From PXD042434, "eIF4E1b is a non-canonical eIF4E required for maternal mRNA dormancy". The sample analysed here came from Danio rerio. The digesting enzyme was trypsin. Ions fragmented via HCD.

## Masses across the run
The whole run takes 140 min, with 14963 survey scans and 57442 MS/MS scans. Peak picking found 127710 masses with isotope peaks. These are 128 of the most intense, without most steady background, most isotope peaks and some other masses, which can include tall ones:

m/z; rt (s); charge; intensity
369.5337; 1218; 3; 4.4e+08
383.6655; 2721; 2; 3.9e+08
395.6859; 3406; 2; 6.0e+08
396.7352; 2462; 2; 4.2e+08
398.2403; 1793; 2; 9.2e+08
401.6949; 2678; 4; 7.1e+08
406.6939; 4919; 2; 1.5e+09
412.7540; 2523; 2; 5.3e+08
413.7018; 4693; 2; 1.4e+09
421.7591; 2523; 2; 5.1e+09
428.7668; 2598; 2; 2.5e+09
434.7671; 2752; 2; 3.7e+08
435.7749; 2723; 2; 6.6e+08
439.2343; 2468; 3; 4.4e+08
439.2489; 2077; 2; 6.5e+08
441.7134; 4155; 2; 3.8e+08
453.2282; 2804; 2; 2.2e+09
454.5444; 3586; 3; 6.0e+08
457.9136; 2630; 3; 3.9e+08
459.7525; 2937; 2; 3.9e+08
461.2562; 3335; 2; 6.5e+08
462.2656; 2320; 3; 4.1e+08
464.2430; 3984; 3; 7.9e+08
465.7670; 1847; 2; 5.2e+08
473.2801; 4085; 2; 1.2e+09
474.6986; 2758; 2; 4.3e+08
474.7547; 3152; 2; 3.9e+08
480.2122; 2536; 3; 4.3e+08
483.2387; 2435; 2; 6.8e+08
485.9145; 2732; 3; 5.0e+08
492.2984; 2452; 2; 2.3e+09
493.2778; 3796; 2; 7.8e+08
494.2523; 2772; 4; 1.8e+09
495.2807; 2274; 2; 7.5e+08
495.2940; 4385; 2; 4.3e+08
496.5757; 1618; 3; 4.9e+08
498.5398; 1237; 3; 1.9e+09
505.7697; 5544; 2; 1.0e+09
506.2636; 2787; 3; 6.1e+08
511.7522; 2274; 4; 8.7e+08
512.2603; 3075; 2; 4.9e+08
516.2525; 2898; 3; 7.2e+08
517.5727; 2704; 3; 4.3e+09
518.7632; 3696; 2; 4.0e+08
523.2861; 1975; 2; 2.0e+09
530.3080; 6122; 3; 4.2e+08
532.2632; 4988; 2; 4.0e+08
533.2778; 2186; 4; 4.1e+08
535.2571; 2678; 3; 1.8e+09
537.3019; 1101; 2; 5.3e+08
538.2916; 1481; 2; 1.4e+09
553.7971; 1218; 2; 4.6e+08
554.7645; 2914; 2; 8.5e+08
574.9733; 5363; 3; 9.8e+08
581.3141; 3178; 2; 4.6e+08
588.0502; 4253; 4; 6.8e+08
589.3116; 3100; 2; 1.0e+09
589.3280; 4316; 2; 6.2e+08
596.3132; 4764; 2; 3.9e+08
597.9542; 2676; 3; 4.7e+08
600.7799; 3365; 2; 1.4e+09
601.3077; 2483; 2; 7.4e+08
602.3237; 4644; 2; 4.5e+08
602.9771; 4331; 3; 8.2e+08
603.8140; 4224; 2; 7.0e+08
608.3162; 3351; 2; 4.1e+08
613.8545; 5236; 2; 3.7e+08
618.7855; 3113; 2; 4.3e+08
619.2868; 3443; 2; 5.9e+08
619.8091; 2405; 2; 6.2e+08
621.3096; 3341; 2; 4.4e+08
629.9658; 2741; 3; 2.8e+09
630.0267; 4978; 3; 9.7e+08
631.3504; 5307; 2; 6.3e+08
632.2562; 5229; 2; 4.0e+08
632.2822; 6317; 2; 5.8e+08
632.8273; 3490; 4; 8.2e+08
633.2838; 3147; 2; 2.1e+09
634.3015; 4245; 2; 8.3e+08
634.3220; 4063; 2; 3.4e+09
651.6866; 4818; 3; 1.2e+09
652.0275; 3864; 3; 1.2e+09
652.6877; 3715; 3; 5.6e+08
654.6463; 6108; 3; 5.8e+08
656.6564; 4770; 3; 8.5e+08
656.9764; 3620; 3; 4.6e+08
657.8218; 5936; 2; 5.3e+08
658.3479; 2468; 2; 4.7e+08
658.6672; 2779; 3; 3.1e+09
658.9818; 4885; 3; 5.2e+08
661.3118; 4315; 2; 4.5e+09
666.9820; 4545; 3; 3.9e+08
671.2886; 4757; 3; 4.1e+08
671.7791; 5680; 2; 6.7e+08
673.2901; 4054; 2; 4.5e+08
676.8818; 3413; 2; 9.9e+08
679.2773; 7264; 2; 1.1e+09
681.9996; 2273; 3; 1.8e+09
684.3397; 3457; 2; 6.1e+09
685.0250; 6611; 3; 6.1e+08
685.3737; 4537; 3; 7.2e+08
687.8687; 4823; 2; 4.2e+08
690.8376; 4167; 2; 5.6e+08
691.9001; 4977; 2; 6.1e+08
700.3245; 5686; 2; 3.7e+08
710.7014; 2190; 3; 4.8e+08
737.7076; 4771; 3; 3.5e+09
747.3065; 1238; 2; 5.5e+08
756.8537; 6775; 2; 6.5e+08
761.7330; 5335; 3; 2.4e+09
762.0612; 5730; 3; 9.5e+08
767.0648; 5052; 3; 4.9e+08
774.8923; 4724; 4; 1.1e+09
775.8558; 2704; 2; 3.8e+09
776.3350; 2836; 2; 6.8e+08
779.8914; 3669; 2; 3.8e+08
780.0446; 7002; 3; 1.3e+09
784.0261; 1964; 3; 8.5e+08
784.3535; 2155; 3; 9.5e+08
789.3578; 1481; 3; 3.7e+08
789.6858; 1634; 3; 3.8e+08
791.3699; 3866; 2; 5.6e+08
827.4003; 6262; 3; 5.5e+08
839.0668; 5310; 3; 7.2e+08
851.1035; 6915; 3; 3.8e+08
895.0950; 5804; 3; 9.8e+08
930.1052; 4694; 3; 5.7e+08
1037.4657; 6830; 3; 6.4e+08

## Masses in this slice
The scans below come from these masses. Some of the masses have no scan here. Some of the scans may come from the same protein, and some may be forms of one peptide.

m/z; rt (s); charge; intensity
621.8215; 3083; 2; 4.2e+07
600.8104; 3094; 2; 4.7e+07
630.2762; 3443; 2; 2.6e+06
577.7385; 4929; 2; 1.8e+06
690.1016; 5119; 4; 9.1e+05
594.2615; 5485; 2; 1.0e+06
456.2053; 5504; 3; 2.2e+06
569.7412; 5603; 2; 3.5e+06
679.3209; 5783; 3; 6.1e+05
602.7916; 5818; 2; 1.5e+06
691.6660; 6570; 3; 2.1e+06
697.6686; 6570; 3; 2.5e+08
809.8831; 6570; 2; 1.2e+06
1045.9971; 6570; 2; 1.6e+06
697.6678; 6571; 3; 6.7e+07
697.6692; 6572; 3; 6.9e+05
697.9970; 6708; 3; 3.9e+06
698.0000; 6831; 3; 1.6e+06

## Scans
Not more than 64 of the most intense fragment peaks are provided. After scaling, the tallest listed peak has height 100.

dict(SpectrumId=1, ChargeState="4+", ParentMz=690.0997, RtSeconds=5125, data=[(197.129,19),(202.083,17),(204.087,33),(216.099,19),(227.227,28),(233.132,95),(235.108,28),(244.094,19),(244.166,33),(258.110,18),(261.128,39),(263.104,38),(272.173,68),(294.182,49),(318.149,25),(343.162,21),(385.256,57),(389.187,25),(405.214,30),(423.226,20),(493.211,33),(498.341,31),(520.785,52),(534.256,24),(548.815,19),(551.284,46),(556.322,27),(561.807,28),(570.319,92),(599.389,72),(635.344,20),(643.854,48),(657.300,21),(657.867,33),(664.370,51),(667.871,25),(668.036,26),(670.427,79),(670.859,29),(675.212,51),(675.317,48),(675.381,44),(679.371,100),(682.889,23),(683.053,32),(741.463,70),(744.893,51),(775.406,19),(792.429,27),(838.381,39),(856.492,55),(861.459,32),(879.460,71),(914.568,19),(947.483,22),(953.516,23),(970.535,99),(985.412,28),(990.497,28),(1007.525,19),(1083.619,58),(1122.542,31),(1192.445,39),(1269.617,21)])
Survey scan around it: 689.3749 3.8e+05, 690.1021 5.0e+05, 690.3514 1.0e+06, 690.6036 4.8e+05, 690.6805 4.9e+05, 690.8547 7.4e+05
Interpreted peaks: 294.182 y2 | 405.214 y3-H2O | 423.226 y3 | 520.785 b9++ | 534.256 y4-NH3 | 551.284 y4 | 561.807 b10-NH3++ | 570.319 b10++ | 635.344 b11-NH3++ | 643.854 b11++ | 664.370 y5 | 670.859 b12-NH3++ | 679.371 b12++ | 744.893 b13++ | 775.406 y6-NH3 | 792.429 y6 | 879.460 y7 | 990.497 y8-NH3 | 1007.525 y8 | 1122.542 y9 | 1269.617 y10
Sequence: KRPQRATSN(deam)VFAMFDQSQIQEFK
ID confidence: 65%
Other contenders: KRPQ(deam)RATSNVFAMFDQSQIQEFK 30%
The peaks do not settle the modification site.
Protein: Uncharacterized protein isoform X1 (myl9a, A0AC58IJP4)

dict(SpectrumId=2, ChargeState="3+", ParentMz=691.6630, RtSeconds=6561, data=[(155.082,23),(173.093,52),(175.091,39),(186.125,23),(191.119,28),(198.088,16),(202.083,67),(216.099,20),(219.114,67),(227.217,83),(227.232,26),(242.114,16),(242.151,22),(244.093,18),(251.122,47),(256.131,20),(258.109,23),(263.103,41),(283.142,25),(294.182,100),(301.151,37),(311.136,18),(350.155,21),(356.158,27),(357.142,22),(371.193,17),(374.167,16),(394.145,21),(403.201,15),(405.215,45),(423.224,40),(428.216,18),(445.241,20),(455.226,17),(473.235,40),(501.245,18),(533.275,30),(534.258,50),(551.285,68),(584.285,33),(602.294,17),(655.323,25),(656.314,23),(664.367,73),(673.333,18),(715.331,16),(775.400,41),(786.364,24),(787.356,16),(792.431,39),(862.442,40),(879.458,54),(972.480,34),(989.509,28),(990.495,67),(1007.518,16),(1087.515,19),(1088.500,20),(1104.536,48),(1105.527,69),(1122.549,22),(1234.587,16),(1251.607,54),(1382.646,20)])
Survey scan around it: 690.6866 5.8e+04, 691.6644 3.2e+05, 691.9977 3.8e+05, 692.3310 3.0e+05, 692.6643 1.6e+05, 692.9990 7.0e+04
Interpreted peaks: none
Sequence: no reliable match

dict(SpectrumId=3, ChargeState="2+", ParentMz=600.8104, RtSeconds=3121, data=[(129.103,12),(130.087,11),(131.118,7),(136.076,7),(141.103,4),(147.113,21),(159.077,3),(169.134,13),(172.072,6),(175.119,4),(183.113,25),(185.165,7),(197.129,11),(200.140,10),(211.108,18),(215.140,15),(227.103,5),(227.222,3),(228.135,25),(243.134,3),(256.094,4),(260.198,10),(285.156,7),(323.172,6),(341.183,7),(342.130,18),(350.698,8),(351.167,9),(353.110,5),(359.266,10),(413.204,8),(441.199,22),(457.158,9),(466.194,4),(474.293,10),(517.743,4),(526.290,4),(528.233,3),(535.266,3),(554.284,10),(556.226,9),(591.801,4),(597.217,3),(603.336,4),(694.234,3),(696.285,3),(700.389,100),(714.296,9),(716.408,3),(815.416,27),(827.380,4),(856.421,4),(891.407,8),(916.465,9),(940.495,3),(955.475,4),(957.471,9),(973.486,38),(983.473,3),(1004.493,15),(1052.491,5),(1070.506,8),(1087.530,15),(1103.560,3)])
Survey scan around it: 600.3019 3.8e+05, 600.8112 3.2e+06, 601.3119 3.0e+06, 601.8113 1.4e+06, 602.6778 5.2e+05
Interpreted peaks: 129.103 y1-H2O | 130.087 y1-NH3 | 147.113 y1 | 159.077 int GT | 172.072 int NG | 200.140 a2 | 211.108 b2-NH3 | 227.103 int PE | 228.135 b2 | 260.198 y2 | 285.156 b3 | 342.130 int DPE | 350.698 y6++ | 359.266 y3 | 441.199 int PEDV | 457.158 int DPED | 474.293 y4 | 535.266 y10-H2O++ | 554.284 int PEDVI | 591.801 p-H2O++ | 603.336 y5 | 700.389 y6 | 815.416 y7 | 916.465 y8 | 955.475 y9-H2O | 973.486 y9 | 1070.506 y10-NH3 | 1087.530 y10
Sequence: LNGTDPEDVIK
ID confidence: 99%
Other contenders: -
Protein: a variant or close relative of Uncharacterized protein isoform X1 (myl9a, A0AC58IJP4)

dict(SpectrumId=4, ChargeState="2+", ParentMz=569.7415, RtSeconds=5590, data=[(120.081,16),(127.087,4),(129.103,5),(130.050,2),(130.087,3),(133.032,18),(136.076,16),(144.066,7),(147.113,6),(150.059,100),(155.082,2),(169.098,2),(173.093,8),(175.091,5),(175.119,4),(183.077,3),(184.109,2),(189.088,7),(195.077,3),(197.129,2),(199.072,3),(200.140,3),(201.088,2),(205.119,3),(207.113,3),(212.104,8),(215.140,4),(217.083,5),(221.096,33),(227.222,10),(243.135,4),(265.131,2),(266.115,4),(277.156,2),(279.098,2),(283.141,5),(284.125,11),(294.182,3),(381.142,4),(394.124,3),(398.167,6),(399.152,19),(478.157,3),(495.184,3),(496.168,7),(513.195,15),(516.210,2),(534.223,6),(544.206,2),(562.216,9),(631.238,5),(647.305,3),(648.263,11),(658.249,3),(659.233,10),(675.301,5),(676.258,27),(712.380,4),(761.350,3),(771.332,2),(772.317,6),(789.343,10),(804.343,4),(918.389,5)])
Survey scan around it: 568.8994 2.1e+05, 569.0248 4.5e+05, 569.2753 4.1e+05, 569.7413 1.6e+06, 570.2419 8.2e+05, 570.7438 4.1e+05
Interpreted peaks: 136.076 Y immonium | 150.059 y1 | 169.098 int PA | 173.093 int EA-CO | 183.077 int EA-H2O | 184.109 a2 | 195.077 b2-NH3 | 201.088 int EA | 212.104 b2 | 215.140 int LE-CO | 221.096 y2 | 243.135 int LE | 265.131 b3-H2O | 266.115 b3-NH3 | 277.156 int YL | 279.098 int DY | 283.141 b3 | 284.125 int PAD | 381.142 b4-NH3 | 394.124 int DDY | 398.167 b4 | 399.152 int PADD | 495.184 b5-H2O | 496.168 b5-NH3 | 513.195 b5 | 562.216 int PADDY | 648.263 a6 | 658.249 b6-H2O | 659.233 b6-NH3 | 675.301 int PADDYL | 676.258 b6 | 761.350 a7 | 771.332 b7-H2O | 772.317 b7-NH3 | 789.343 b7 | 918.389 b8
Sequence: NPADDYLEAM
ID confidence: 99%
Other contenders: -
Protein: a variant or close relative of Uncharacterized protein isoform X1 (myl9a, A0AC58IJP4)

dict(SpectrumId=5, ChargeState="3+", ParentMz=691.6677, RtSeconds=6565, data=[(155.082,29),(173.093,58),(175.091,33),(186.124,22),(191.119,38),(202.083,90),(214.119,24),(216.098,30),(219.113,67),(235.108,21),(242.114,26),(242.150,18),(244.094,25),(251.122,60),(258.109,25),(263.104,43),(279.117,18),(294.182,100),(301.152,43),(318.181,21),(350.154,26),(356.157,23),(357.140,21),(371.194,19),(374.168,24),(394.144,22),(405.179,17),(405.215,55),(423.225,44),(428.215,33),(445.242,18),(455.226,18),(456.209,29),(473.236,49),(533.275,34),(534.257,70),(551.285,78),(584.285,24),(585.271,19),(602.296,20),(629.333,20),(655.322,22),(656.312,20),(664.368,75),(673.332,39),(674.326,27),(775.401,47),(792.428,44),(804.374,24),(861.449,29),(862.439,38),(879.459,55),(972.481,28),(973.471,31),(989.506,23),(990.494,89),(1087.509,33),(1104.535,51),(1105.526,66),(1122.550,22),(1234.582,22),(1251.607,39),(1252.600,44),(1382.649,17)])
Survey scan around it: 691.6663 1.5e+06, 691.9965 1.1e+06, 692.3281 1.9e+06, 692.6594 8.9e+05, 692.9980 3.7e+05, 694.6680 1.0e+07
Interpreted peaks: 155.082 b2-H2O | 173.093 b2 | 186.124 int NV-CO | 191.119 int FA-CO | 202.083 int SN | 214.119 int NV | 216.098 int QS | 219.113 int FA | 242.114 b3-H2O | 242.150 int QI | 251.122 int MF-CO | 258.109 int QE | 279.117 int MF | 294.182 y2 | 301.152 int SNV | 318.181 int VFA | 350.154 int FAM | 356.157 b4-H2O | 357.140 b4-NH3 | 371.194 int IQE | 374.168 b4 | 405.179 int QEF | 405.215 y3-H2O | 423.225 y3 | 445.242 a5 | 455.226 b5-H2O | 456.209 b5-NH3 | 473.236 b5 | 533.275 y4-H2O | 534.257 y4-NH3 | 551.285 y4 | 602.296 b6-H2O | 664.368 y5 | 673.332 b7-H2O | 775.401 y6-NH3 | 792.428 y6 | 804.374 b8-H2O | 861.449 y7-H2O | 862.439 y7-NH3 | 879.459 y7 | 989.506 y8-H2O | 990.494 y8-NH3 | 1087.509 y9-NH3 | 1104.535 y9 | 1234.582 y10-NH3 | 1251.607 y10 | 1252.600 y10 13C | 1382.649 y11
Sequence: ATSNVFAMFD(-h2o)QSQIQEFK
ID confidence: 50%
Other contenders: ATSNVFAMFDQS(-h2o)QIQEFK 20%
The peaks do not settle the modification site.
Protein: Uncharacterized protein isoform X1 (myl9a, A0AC58IJP4), if the peptide is right

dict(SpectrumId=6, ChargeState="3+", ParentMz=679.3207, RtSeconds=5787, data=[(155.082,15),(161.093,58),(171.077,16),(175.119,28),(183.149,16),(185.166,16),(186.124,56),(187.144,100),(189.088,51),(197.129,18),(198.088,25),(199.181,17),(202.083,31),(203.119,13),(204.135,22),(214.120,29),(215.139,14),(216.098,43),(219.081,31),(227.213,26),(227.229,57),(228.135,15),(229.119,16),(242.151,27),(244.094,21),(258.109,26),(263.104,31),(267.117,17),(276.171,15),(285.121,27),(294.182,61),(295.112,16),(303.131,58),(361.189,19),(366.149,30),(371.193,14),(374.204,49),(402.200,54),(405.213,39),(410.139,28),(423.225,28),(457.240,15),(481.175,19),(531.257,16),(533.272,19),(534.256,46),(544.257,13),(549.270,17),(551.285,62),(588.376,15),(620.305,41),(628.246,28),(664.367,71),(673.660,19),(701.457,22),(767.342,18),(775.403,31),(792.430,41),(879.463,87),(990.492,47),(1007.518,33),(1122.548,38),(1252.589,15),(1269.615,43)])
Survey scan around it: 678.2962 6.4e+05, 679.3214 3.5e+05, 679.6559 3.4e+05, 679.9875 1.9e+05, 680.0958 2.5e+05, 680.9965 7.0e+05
Interpreted peaks: 161.093 a2 | 171.077 b2-H2O | 186.124 int NV-CO | 189.088 b2 | 198.088 int QS-H2O | 202.083 int SN | 214.120 int NV | 216.098 int QS | 219.081 int AM(ox) | 242.151 int QI | 244.094 int DQ | 258.109 int QE | 263.104 int FD | 267.117 int M(ox)F-CO | 276.171 y2-H2O | 285.121 b3-H2O | 294.182 y2 | 295.112 int M(ox)F | 303.131 b3 | 361.189 int NVF | 366.149 int FAM(ox) | 371.193 int IQE | 374.204 a4 | 402.200 b4 | 405.213 y3-H2O | 410.139 int M(ox)FD | 423.225 y3 | 457.240 int QSQI | 481.175 int AM(ox)FD | 531.257 b5-H2O | 533.272 y4-H2O | 534.256 y4-NH3 | 549.270 b5 | 551.285 y4 | 620.305 b6 | 664.367 y5 | 767.342 b7 | 775.403 y6-NH3 | 792.430 y6 | 879.463 y7 | 990.492 y8-NH3 | 1007.518 y8 | 1122.548 y9 | 1252.589 y10-NH3 | 1269.615 y10
Sequence: TSNVFAM(ox)FDQSQIQEFK
ID confidence: 99%
Other contenders: -
Protein: Uncharacterized protein isoform X1 (myl9a, A0AC58IJP4)

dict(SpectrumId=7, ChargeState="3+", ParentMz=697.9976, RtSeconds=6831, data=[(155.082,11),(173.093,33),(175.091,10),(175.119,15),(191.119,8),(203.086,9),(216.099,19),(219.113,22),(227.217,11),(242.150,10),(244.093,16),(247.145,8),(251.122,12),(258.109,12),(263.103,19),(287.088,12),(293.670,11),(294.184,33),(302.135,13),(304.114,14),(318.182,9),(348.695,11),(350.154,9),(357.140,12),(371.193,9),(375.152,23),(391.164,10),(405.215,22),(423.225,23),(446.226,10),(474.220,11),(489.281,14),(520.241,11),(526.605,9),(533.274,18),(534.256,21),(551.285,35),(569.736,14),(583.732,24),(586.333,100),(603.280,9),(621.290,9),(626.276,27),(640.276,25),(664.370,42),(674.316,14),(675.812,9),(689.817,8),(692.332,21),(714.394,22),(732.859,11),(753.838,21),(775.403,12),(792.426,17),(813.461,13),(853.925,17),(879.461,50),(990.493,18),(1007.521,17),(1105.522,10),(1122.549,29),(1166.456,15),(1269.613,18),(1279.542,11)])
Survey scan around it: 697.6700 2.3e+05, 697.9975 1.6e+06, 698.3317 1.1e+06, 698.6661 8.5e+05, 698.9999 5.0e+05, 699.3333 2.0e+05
Against scan 6, the neutral mass is about 56.03 Da heavier. The peaks in common include that scan's y3, y4, y5, y6, y7, y8, y9 and y10.
Interpreted peaks: 155.082 b2-H2O | 173.093 b2 | 175.091 int AM-CO | 191.119 int FA-CO | 203.086 int AM | 216.099 int QS | 219.113 int FA | 242.150 int QI | 244.093 int DQ | 247.145 int VF | 258.109 int QE | 263.103 int FD | 294.184 y2 | 302.135 int SN(deam)V | 304.114 int TSN(deam) | 318.182 int VFA | 350.154 int FAM | 357.140 b4-H2O | 371.193 int IQE | 375.152 b4 | 391.164 int FDQ | 405.215 y3-H2O | 423.225 y3 | 446.226 a5 | 474.220 b5 | 533.274 y4-H2O | 534.256 y4-NH3 | 551.285 y4 | 603.280 b6-H2O | 621.290 b6 | 664.370 y5 | 674.316 b7-H2O | 692.332 b7 | 775.403 y6-NH3 | 792.426 y6 | 879.461 y7 | 990.493 y8-NH3 | 1007.521 y8 | 1105.522 y9-NH3 | 1122.549 y9 | 1269.613 y10
Sequence: ATSN(deam)VFAMFDQSQIQEFK
ID confidence: 98%
Other contenders: -
Protein: Uncharacterized protein isoform X1 (myl9a, A0AC58IJP4)

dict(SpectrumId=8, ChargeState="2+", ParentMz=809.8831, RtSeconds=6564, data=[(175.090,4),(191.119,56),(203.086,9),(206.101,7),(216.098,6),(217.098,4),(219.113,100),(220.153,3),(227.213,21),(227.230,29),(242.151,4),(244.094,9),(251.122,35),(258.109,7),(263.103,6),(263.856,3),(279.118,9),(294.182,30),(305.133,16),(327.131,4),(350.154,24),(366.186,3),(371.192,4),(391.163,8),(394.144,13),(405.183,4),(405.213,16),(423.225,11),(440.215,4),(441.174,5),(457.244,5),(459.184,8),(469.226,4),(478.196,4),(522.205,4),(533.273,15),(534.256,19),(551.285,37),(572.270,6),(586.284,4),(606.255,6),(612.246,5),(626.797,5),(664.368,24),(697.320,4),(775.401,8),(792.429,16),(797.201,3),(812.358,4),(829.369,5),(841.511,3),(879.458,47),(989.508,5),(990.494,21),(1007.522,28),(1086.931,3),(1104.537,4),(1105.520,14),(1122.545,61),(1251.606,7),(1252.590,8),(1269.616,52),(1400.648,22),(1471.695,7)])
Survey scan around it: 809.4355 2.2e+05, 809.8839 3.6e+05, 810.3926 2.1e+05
Compared with scan 6, the neutral mass is about 417.19 Da lighter. Recurring here: that scan's y3, y4, y5, y6, y7, y8, y9 and y10. Shifted by that mass: that scan's b7 to 350.154 (b3 here).
Interpreted peaks: 175.090 int AM-CO | 191.119 a2 | 203.086 int AM | 216.098 int QS | 219.113 b2 | 242.151 int QI | 244.094 int DQ | 251.122 int MF-CO | 258.109 int QE | 263.103 int FD | 279.118 int MF | 294.182 y2 | 350.154 b3 | 371.192 int IQE | 391.163 int FDQ | 394.144 int MFD | 405.213 y3-H2O | 423.225 y3 | 457.244 int QSQI | 459.184 int DQSQ | 478.196 int FDQS | 522.205 int MFDQ | 533.273 y4-H2O | 534.256 y4-NH3 | 551.285 y4 | 612.246 b5 | 626.797 y10-NH3++ | 664.368 y5 | 775.401 y6-NH3 | 792.429 y6 | 879.458 y7 | 989.508 y8-H2O | 990.494 y8-NH3 | 1007.522 y8 | 1104.537 y9-H2O | 1105.520 y9-NH3 | 1122.545 y9 | 1251.606 y10-H2O | 1252.590 y10-NH3 | 1269.616 y10 | 1400.648 y11 | 1471.695 y12
Sequence: FAMFDQSQIQEFK
ID confidence: 99%
Other contenders: -
Protein: Uncharacterized protein isoform X1 (myl9a, A0AC58IJP4)

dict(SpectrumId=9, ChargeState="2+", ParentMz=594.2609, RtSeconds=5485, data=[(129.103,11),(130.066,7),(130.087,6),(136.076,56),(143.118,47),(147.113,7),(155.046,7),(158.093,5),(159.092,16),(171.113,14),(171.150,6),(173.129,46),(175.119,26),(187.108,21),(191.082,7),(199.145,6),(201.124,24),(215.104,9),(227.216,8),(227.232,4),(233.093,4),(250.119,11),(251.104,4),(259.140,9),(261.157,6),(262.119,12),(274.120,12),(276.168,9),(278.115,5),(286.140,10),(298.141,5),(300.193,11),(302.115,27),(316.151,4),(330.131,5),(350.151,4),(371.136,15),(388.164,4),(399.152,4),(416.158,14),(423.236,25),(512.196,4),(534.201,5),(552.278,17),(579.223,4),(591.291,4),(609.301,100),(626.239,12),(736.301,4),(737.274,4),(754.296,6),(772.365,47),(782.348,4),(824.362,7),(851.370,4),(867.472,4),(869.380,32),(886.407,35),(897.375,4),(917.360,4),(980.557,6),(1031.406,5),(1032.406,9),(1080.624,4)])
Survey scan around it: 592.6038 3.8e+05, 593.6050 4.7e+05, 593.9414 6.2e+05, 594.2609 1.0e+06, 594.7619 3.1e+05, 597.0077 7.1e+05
Interpreted peaks: 136.076 Y immonium | 155.046 b2 | 158.093 y1-NH3 | 175.119 y1 | 250.119 int NY-CO | 259.140 y2-NH3 | 262.119 int FN | 274.120 a3 | 276.168 y2 | 278.115 int NY | 302.115 b3 | 388.164 a4 | 416.158 b4 | 423.236 y3 | 552.278 y4 | 579.223 b5 | 591.291 y5-H2O | 609.301 y5 | 772.365 y6 | 869.380 y7-NH3 | 886.407 y7
Sequence: GN(-nh3)FNYGEFTR
ID confidence: 70%
Other contenders: -
Protein: a variant or close relative of Uncharacterized protein isoform X1 (myl9a, A0AC58IJP4), if the peptide is right

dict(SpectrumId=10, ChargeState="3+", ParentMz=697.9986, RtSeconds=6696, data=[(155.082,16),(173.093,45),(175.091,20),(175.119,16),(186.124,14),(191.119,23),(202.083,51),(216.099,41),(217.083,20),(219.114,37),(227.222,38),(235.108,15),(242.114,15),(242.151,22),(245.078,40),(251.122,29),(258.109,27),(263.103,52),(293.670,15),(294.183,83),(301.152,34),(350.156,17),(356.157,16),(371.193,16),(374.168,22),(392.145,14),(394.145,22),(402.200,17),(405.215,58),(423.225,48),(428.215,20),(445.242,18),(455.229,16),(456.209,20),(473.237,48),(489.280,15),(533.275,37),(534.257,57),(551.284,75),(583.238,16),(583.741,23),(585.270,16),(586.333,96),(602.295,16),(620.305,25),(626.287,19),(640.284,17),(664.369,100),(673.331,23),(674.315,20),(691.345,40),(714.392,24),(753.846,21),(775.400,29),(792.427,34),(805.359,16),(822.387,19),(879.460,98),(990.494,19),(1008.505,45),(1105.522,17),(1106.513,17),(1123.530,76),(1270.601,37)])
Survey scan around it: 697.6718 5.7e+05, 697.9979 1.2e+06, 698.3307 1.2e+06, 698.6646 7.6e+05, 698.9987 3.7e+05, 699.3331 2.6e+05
Same precursor as scan 7, but 2 min earlier. A modification may sit on another residue here, which would move the fragments between the two sites. Shared peaks include scan 7's b2, y2, y3, y4, y5, y6 and y7.
Interpreted peaks: 155.082 b2-H2O | 173.093 b2 | 191.119 int FA-CO | 202.083 int SN | 216.099 int SQ | 217.083 int Q(deam)S | 219.114 int FA | 235.108 int FD-CO | 242.114 b3-H2O | 242.151 int QI | 245.078 int DQ(deam) | 258.109 int QE | 263.103 int FD | 294.183 y2 | 301.152 int SNV | 350.156 int FAM | 356.157 b4-H2O | 371.193 int IQE | 374.168 b4 | 392.145 int FDQ(deam) | 394.145 int MFD | 402.200 int TSNV | 405.215 y3-H2O | 423.225 y3 | 445.242 a5 | 455.229 b5-H2O | 456.209 b5-NH3 | 473.237 b5 | 533.275 y4-H2O | 534.257 y4-NH3 | 551.284 y4 | 602.295 b6-H2O | 620.305 b6 | 664.369 y5 | 673.331 b7-H2O | 674.315 b7-NH3 | 691.345 b7 | 775.400 y6-NH3 | 792.427 y6 | 805.359 b8-NH3 | 822.387 b8 | 879.460 y7 | 990.494 y8-H2O | 1008.505 y8 | 1105.522 y9-H2O | 1106.513 y9-NH3 | 1123.530 y9 | 1270.601 y10
Sequence: ATSNVFAMFDQ(deam)SQIQEFK
ID confidence: 99%
Other contenders: -
Protein: Uncharacterized protein isoform X1 (myl9a, A0AC58IJP4)

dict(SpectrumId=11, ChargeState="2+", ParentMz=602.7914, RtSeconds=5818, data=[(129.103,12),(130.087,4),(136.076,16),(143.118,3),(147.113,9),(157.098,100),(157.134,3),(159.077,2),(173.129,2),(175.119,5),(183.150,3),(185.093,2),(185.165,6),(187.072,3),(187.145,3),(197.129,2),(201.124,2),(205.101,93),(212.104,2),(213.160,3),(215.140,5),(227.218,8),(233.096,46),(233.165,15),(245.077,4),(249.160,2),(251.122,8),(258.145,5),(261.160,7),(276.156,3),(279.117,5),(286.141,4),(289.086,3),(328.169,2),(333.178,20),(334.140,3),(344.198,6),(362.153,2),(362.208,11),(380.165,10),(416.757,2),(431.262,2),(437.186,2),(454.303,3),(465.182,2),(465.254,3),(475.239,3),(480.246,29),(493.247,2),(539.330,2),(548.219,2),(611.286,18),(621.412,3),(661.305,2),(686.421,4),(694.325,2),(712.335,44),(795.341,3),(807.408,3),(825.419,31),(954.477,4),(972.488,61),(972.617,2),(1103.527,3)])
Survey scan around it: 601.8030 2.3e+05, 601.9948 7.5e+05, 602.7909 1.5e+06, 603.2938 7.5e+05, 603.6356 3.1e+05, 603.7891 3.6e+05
Interpreted peaks: 129.103 y1-H2O | 130.087 y1-NH3 | 147.113 y1 | 159.077 int GE-CO | 187.072 int GE | 187.145 int LT-CO | 197.129 int LT-H2O | 205.101 a2 | 215.140 int LT | 233.096 b2 | 233.165 int FL-CO | 251.122 int MF-CO | 258.145 y2-H2O | 261.160 int FL | 276.156 y2 | 279.117 int MF | 333.178 y3 | 334.140 int FGE | 344.198 int FLT-H2O | 362.153 b3-H2O | 362.208 int FLT | 380.165 b3 | 437.186 int TMFG | 465.182 int MFGE | 465.254 a4 | 475.239 b4-H2O | 480.246 y4 | 493.247 b4 | 611.286 y5 | 694.325 y6-H2O | 712.335 y6 | 807.408 y7-H2O | 825.419 y7 | 954.477 y8-H2O | 972.488 y8 | 1103.527 y9
Sequence: TMFLTMFGEK
ID confidence: 99%
Other contenders: -
Protein: a variant or close relative of Uncharacterized protein isoform X1 (myl9a, A0AC58IJP4)

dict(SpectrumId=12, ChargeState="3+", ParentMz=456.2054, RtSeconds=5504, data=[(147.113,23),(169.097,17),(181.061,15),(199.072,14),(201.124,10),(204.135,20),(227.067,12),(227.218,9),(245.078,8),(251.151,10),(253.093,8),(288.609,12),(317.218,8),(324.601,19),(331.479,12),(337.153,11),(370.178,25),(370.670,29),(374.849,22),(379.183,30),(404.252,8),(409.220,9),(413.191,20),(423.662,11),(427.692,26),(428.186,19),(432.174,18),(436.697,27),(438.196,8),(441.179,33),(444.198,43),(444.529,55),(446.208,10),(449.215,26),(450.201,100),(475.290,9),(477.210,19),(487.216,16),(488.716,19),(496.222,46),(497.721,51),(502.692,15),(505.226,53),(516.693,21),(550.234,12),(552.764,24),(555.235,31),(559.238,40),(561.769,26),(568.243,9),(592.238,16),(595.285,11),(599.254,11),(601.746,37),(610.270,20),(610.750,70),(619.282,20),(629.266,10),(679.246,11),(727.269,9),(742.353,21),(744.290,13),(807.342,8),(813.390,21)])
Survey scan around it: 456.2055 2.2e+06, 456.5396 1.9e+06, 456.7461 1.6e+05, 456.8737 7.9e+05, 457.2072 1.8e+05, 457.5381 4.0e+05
Interpreted peaks: 147.113 y1 | 201.124 int SL | 204.135 y2 | 227.067 b2-H2O | 245.078 b2 | 251.151 int LH | 317.218 y3 | 324.601 b5++ | 337.153 y9+++ | 374.849 y10+++ | 404.252 y4 | 413.191 y11+++ | 427.692 y8-H2O++ | 428.186 y8-NH3++ | 436.697 y8++ | 450.201 p-H2O+++ | 475.290 y5 | 477.210 b4-H2O | 496.222 y9-H2O++ | 505.226 y9++ | 516.693 b9-H2O++ | 552.764 y10-H2O++ | 561.769 y10++ | 601.746 b11-H2O++ | 610.750 b11++ | 619.282 y11++
Sequence: EDLHDMLASLGK plus a calcium ion in place of two protons (+37.947 Da), site not determined
ID confidence: 90%
Other contenders: -
Protein: Uncharacterized protein isoform X1 (myl9a, A0AC58IJP4)

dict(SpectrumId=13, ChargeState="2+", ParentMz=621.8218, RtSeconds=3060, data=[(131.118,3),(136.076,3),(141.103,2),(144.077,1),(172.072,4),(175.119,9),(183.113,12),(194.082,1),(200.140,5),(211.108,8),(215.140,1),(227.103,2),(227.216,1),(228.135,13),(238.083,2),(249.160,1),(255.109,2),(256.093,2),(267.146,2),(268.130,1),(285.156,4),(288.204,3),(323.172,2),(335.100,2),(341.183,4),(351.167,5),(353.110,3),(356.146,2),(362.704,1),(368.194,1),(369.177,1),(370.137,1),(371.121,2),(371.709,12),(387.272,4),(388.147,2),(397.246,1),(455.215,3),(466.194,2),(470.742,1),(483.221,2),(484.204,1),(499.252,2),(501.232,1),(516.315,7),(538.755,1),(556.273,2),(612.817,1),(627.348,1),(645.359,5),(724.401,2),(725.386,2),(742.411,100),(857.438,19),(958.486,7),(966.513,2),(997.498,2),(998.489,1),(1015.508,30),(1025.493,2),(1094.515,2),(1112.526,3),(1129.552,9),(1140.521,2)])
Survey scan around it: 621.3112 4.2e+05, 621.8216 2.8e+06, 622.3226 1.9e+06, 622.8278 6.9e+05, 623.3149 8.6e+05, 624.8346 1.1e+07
Interpreted peaks: 144.077 int NG-CO | 172.072 int NG | 175.119 y1 | 200.140 a2 | 211.108 b2-NH3 | 227.103 int PE | 228.135 b2 | 267.146 b3-H2O | 268.130 b3-NH3 | 285.156 b3 | 288.204 y2 | 356.146 int PEE | 362.704 y6-H2O++ | 368.194 b4-H2O | 369.177 b4-NH3 | 371.709 y6++ | 387.272 y3 | 388.147 int NGTD | 455.215 int PEEV | 470.742 y8-H2O++ | 483.221 b5-H2O | 484.204 b5-NH3 | 499.252 y9-H2O++ | 501.232 b5 | 516.315 y4 | 556.273 y10-H2O++ | 612.817 p-H2O++ | 627.348 y5-H2O | 645.359 y5 | 724.401 y6-H2O | 725.386 y6-NH3 | 742.411 y6 | 857.438 y7 | 958.486 y8 | 997.498 y9-H2O | 998.489 y9-NH3 | 1015.508 y9 | 1112.526 y10-NH3 | 1129.552 y10
Sequence: LNGTDPEEVIR
ID confidence: 99%
Other contenders: -
Protein: a variant or close relative of Uncharacterized protein isoform X1 (myl9a, A0AC58IJP4)

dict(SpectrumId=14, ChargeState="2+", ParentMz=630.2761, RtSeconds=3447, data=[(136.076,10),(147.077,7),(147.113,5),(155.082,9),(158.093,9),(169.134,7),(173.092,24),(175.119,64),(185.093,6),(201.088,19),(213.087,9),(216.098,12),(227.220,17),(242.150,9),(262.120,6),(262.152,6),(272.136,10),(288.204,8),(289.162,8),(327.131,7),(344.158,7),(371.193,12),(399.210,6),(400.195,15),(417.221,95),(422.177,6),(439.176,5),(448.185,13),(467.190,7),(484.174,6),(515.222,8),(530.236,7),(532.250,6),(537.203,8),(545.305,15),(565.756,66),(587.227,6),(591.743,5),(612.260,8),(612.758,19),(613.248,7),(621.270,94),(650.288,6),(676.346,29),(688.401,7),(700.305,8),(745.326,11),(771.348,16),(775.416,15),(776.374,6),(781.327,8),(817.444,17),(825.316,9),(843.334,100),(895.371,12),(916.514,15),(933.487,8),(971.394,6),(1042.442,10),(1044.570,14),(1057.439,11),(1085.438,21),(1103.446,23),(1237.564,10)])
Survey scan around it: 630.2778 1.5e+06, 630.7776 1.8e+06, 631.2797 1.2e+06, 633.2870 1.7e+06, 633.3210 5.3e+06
Interpreted peaks: none
Sequence: unidentified

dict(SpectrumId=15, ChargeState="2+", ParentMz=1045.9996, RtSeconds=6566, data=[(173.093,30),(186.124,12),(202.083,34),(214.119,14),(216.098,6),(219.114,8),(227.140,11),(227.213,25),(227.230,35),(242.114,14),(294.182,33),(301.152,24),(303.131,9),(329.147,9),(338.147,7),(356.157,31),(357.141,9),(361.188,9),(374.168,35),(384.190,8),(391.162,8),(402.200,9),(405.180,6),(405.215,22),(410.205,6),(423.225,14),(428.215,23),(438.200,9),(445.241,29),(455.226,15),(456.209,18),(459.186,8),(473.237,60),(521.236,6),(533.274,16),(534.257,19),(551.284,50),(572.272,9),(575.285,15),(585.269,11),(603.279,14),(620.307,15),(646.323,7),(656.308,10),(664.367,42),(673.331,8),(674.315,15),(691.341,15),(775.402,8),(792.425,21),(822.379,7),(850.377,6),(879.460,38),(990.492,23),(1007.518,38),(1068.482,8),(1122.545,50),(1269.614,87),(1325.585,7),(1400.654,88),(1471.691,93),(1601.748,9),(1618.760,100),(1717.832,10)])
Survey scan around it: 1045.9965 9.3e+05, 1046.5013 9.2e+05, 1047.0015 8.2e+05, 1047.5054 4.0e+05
Compared with scan 7, this peptide measures about 0.99 Da lighter. Recurring here: that scan's y3, y4, y5, y6, y7, y8, y9 and y10. Moved by the same mass: that scan's b4 to 374.168, b5 to 473.237, b6 to 620.307, b7 to 691.341.
Interpreted peaks: 173.093 b2 | 186.124 int NV-CO | 202.083 int SN | 214.119 int NV | 216.098 int QS | 219.114 int FA | 242.114 b3-H2O | 294.182 y2 | 301.152 int SNV | 303.131 int TSN | 356.157 b4-H2O | 357.141 b4-NH3 | 361.188 int NVF | 374.168 b4 | 391.162 int FDQ | 402.200 int TSNV | 405.180 int QEF | 405.215 y3-H2O | 423.225 y3 | 445.241 a5 | 455.226 b5-H2O | 456.209 b5-NH3 | 459.186 int DQSQ | 473.237 b5 | 533.274 y4-H2O | 534.257 y4-NH3 | 551.284 y4 | 603.279 b6-NH3 | 620.307 b6 | 664.367 y5 | 673.331 b7-H2O | 674.315 b7-NH3 | 691.341 b7 | 775.402 y6-NH3 | 792.425 y6 | 822.379 b8 | 879.460 y7 | 990.492 y8-NH3 | 1007.518 y8 | 1122.545 y9 | 1269.614 y10 | 1400.654 y11 | 1471.691 y12 | 1601.748 y13-NH3 | 1618.760 y13 | 1717.832 y14
Sequence: ATSNVFAMFDQSQIQEFK
ID confidence: 99%
Other contenders: -
Protein: Uncharacterized protein isoform X1 (myl9a, A0AC58IJP4)

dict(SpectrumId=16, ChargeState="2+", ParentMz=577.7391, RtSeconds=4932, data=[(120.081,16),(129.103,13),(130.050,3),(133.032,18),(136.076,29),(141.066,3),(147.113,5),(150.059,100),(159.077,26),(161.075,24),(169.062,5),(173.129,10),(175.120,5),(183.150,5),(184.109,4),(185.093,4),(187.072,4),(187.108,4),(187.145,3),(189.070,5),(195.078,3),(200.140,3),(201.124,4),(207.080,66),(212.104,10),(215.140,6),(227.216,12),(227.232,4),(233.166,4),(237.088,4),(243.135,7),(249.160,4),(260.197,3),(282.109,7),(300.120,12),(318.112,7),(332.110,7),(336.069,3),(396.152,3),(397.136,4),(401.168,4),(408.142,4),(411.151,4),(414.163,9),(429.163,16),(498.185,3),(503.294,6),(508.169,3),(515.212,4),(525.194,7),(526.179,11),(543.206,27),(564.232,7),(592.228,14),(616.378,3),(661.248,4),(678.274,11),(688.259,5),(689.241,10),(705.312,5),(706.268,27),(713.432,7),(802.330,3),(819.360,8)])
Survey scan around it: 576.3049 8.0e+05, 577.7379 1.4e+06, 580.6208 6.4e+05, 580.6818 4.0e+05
Interpreted peaks: 136.076 Y immonium | 150.059 y1 | 159.077 int EG-CO | 169.062 int EG-H2O | 184.109 a2 | 185.093 int PS | 187.072 int EG | 189.070 y2-H2O | 195.078 b2-NH3 | 207.080 y2 | 212.104 b2 | 215.140 int LE-CO | 243.135 int LE | 282.109 b3-NH3 | 300.120 int PSD | 318.112 y3-H2O | 332.110 int SDE | 396.152 b4-H2O | 397.136 b4-NH3 | 408.142 int DEY | 414.163 b4 | 429.163 int PSDE | 515.212 a5 | 525.194 b5-H2O | 526.179 b5-NH3 | 543.206 b5 | 592.228 int PSDEY | 678.274 a6 | 688.259 b6-H2O | 689.241 b6-NH3 | 705.312 int PSDEYL | 706.268 b6 | 802.330 b7-NH3 | 819.360 b7
Sequence: NPSDEYLEGM
ID confidence: 99%
Other contenders: -
Protein: Uncharacterized protein isoform X1 (myl9a, A0AC58IJP4)

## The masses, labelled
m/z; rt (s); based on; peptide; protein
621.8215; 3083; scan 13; LNGTDPEEVIR; a variant or close relative of myl9a
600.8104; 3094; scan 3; LNGTDPEDVIK; a variant or close relative of myl9a
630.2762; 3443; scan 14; no label; -
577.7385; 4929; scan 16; NPSDEYLEGM; myl9a
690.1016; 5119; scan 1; KRPQRATSN(deam)VFAMFDQSQIQEFK (site uncertain); myl9a
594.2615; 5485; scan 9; GN(-nh3)FNYGEFTR (uncertain); a variant or close relative of myl9a, if the peptide is right
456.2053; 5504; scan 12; EDLHDMLASLGK and a calcium ion in place of two protons (+37.947 Da), position not fixed by the fragments; myl9a
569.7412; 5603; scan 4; NPADDYLEAM; a variant or close relative of myl9a
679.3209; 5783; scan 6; TSNVFAM(ox)FDQSQIQEFK; myl9a
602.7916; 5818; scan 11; TMFLTMFGEK; a variant or close relative of myl9a
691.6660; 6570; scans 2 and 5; ATSNVFAMFD(-h2o)QSQIQEFK (uncertain); myl9a, if the peptide is right
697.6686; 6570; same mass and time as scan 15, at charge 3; ATSNVFAMFDQSQIQEFK; myl9a
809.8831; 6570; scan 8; FAMFDQSQIQEFK; myl9a
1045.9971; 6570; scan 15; ATSNVFAMFDQSQIQEFK; myl9a
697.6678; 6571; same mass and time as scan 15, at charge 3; ATSNVFAMFDQSQIQEFK; myl9a
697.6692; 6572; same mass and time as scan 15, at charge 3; ATSNVFAMFDQSQIQEFK; myl9a
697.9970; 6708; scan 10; ATSNVFAMFDQ(deam)SQIQEFK; myl9a
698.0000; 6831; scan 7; ATSN(deam)VFAMFDQSQIQEFK; myl9a

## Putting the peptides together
- Scans 1, 3, 4, 6, 7, 8, 10, 11, 12, 13, 15 and 16: 10 peptides of Uncharacterized protein isoform X1 (myl9a, A0AC58IJP4) or of its close relatives. Scans 5 and 9 may belong here too.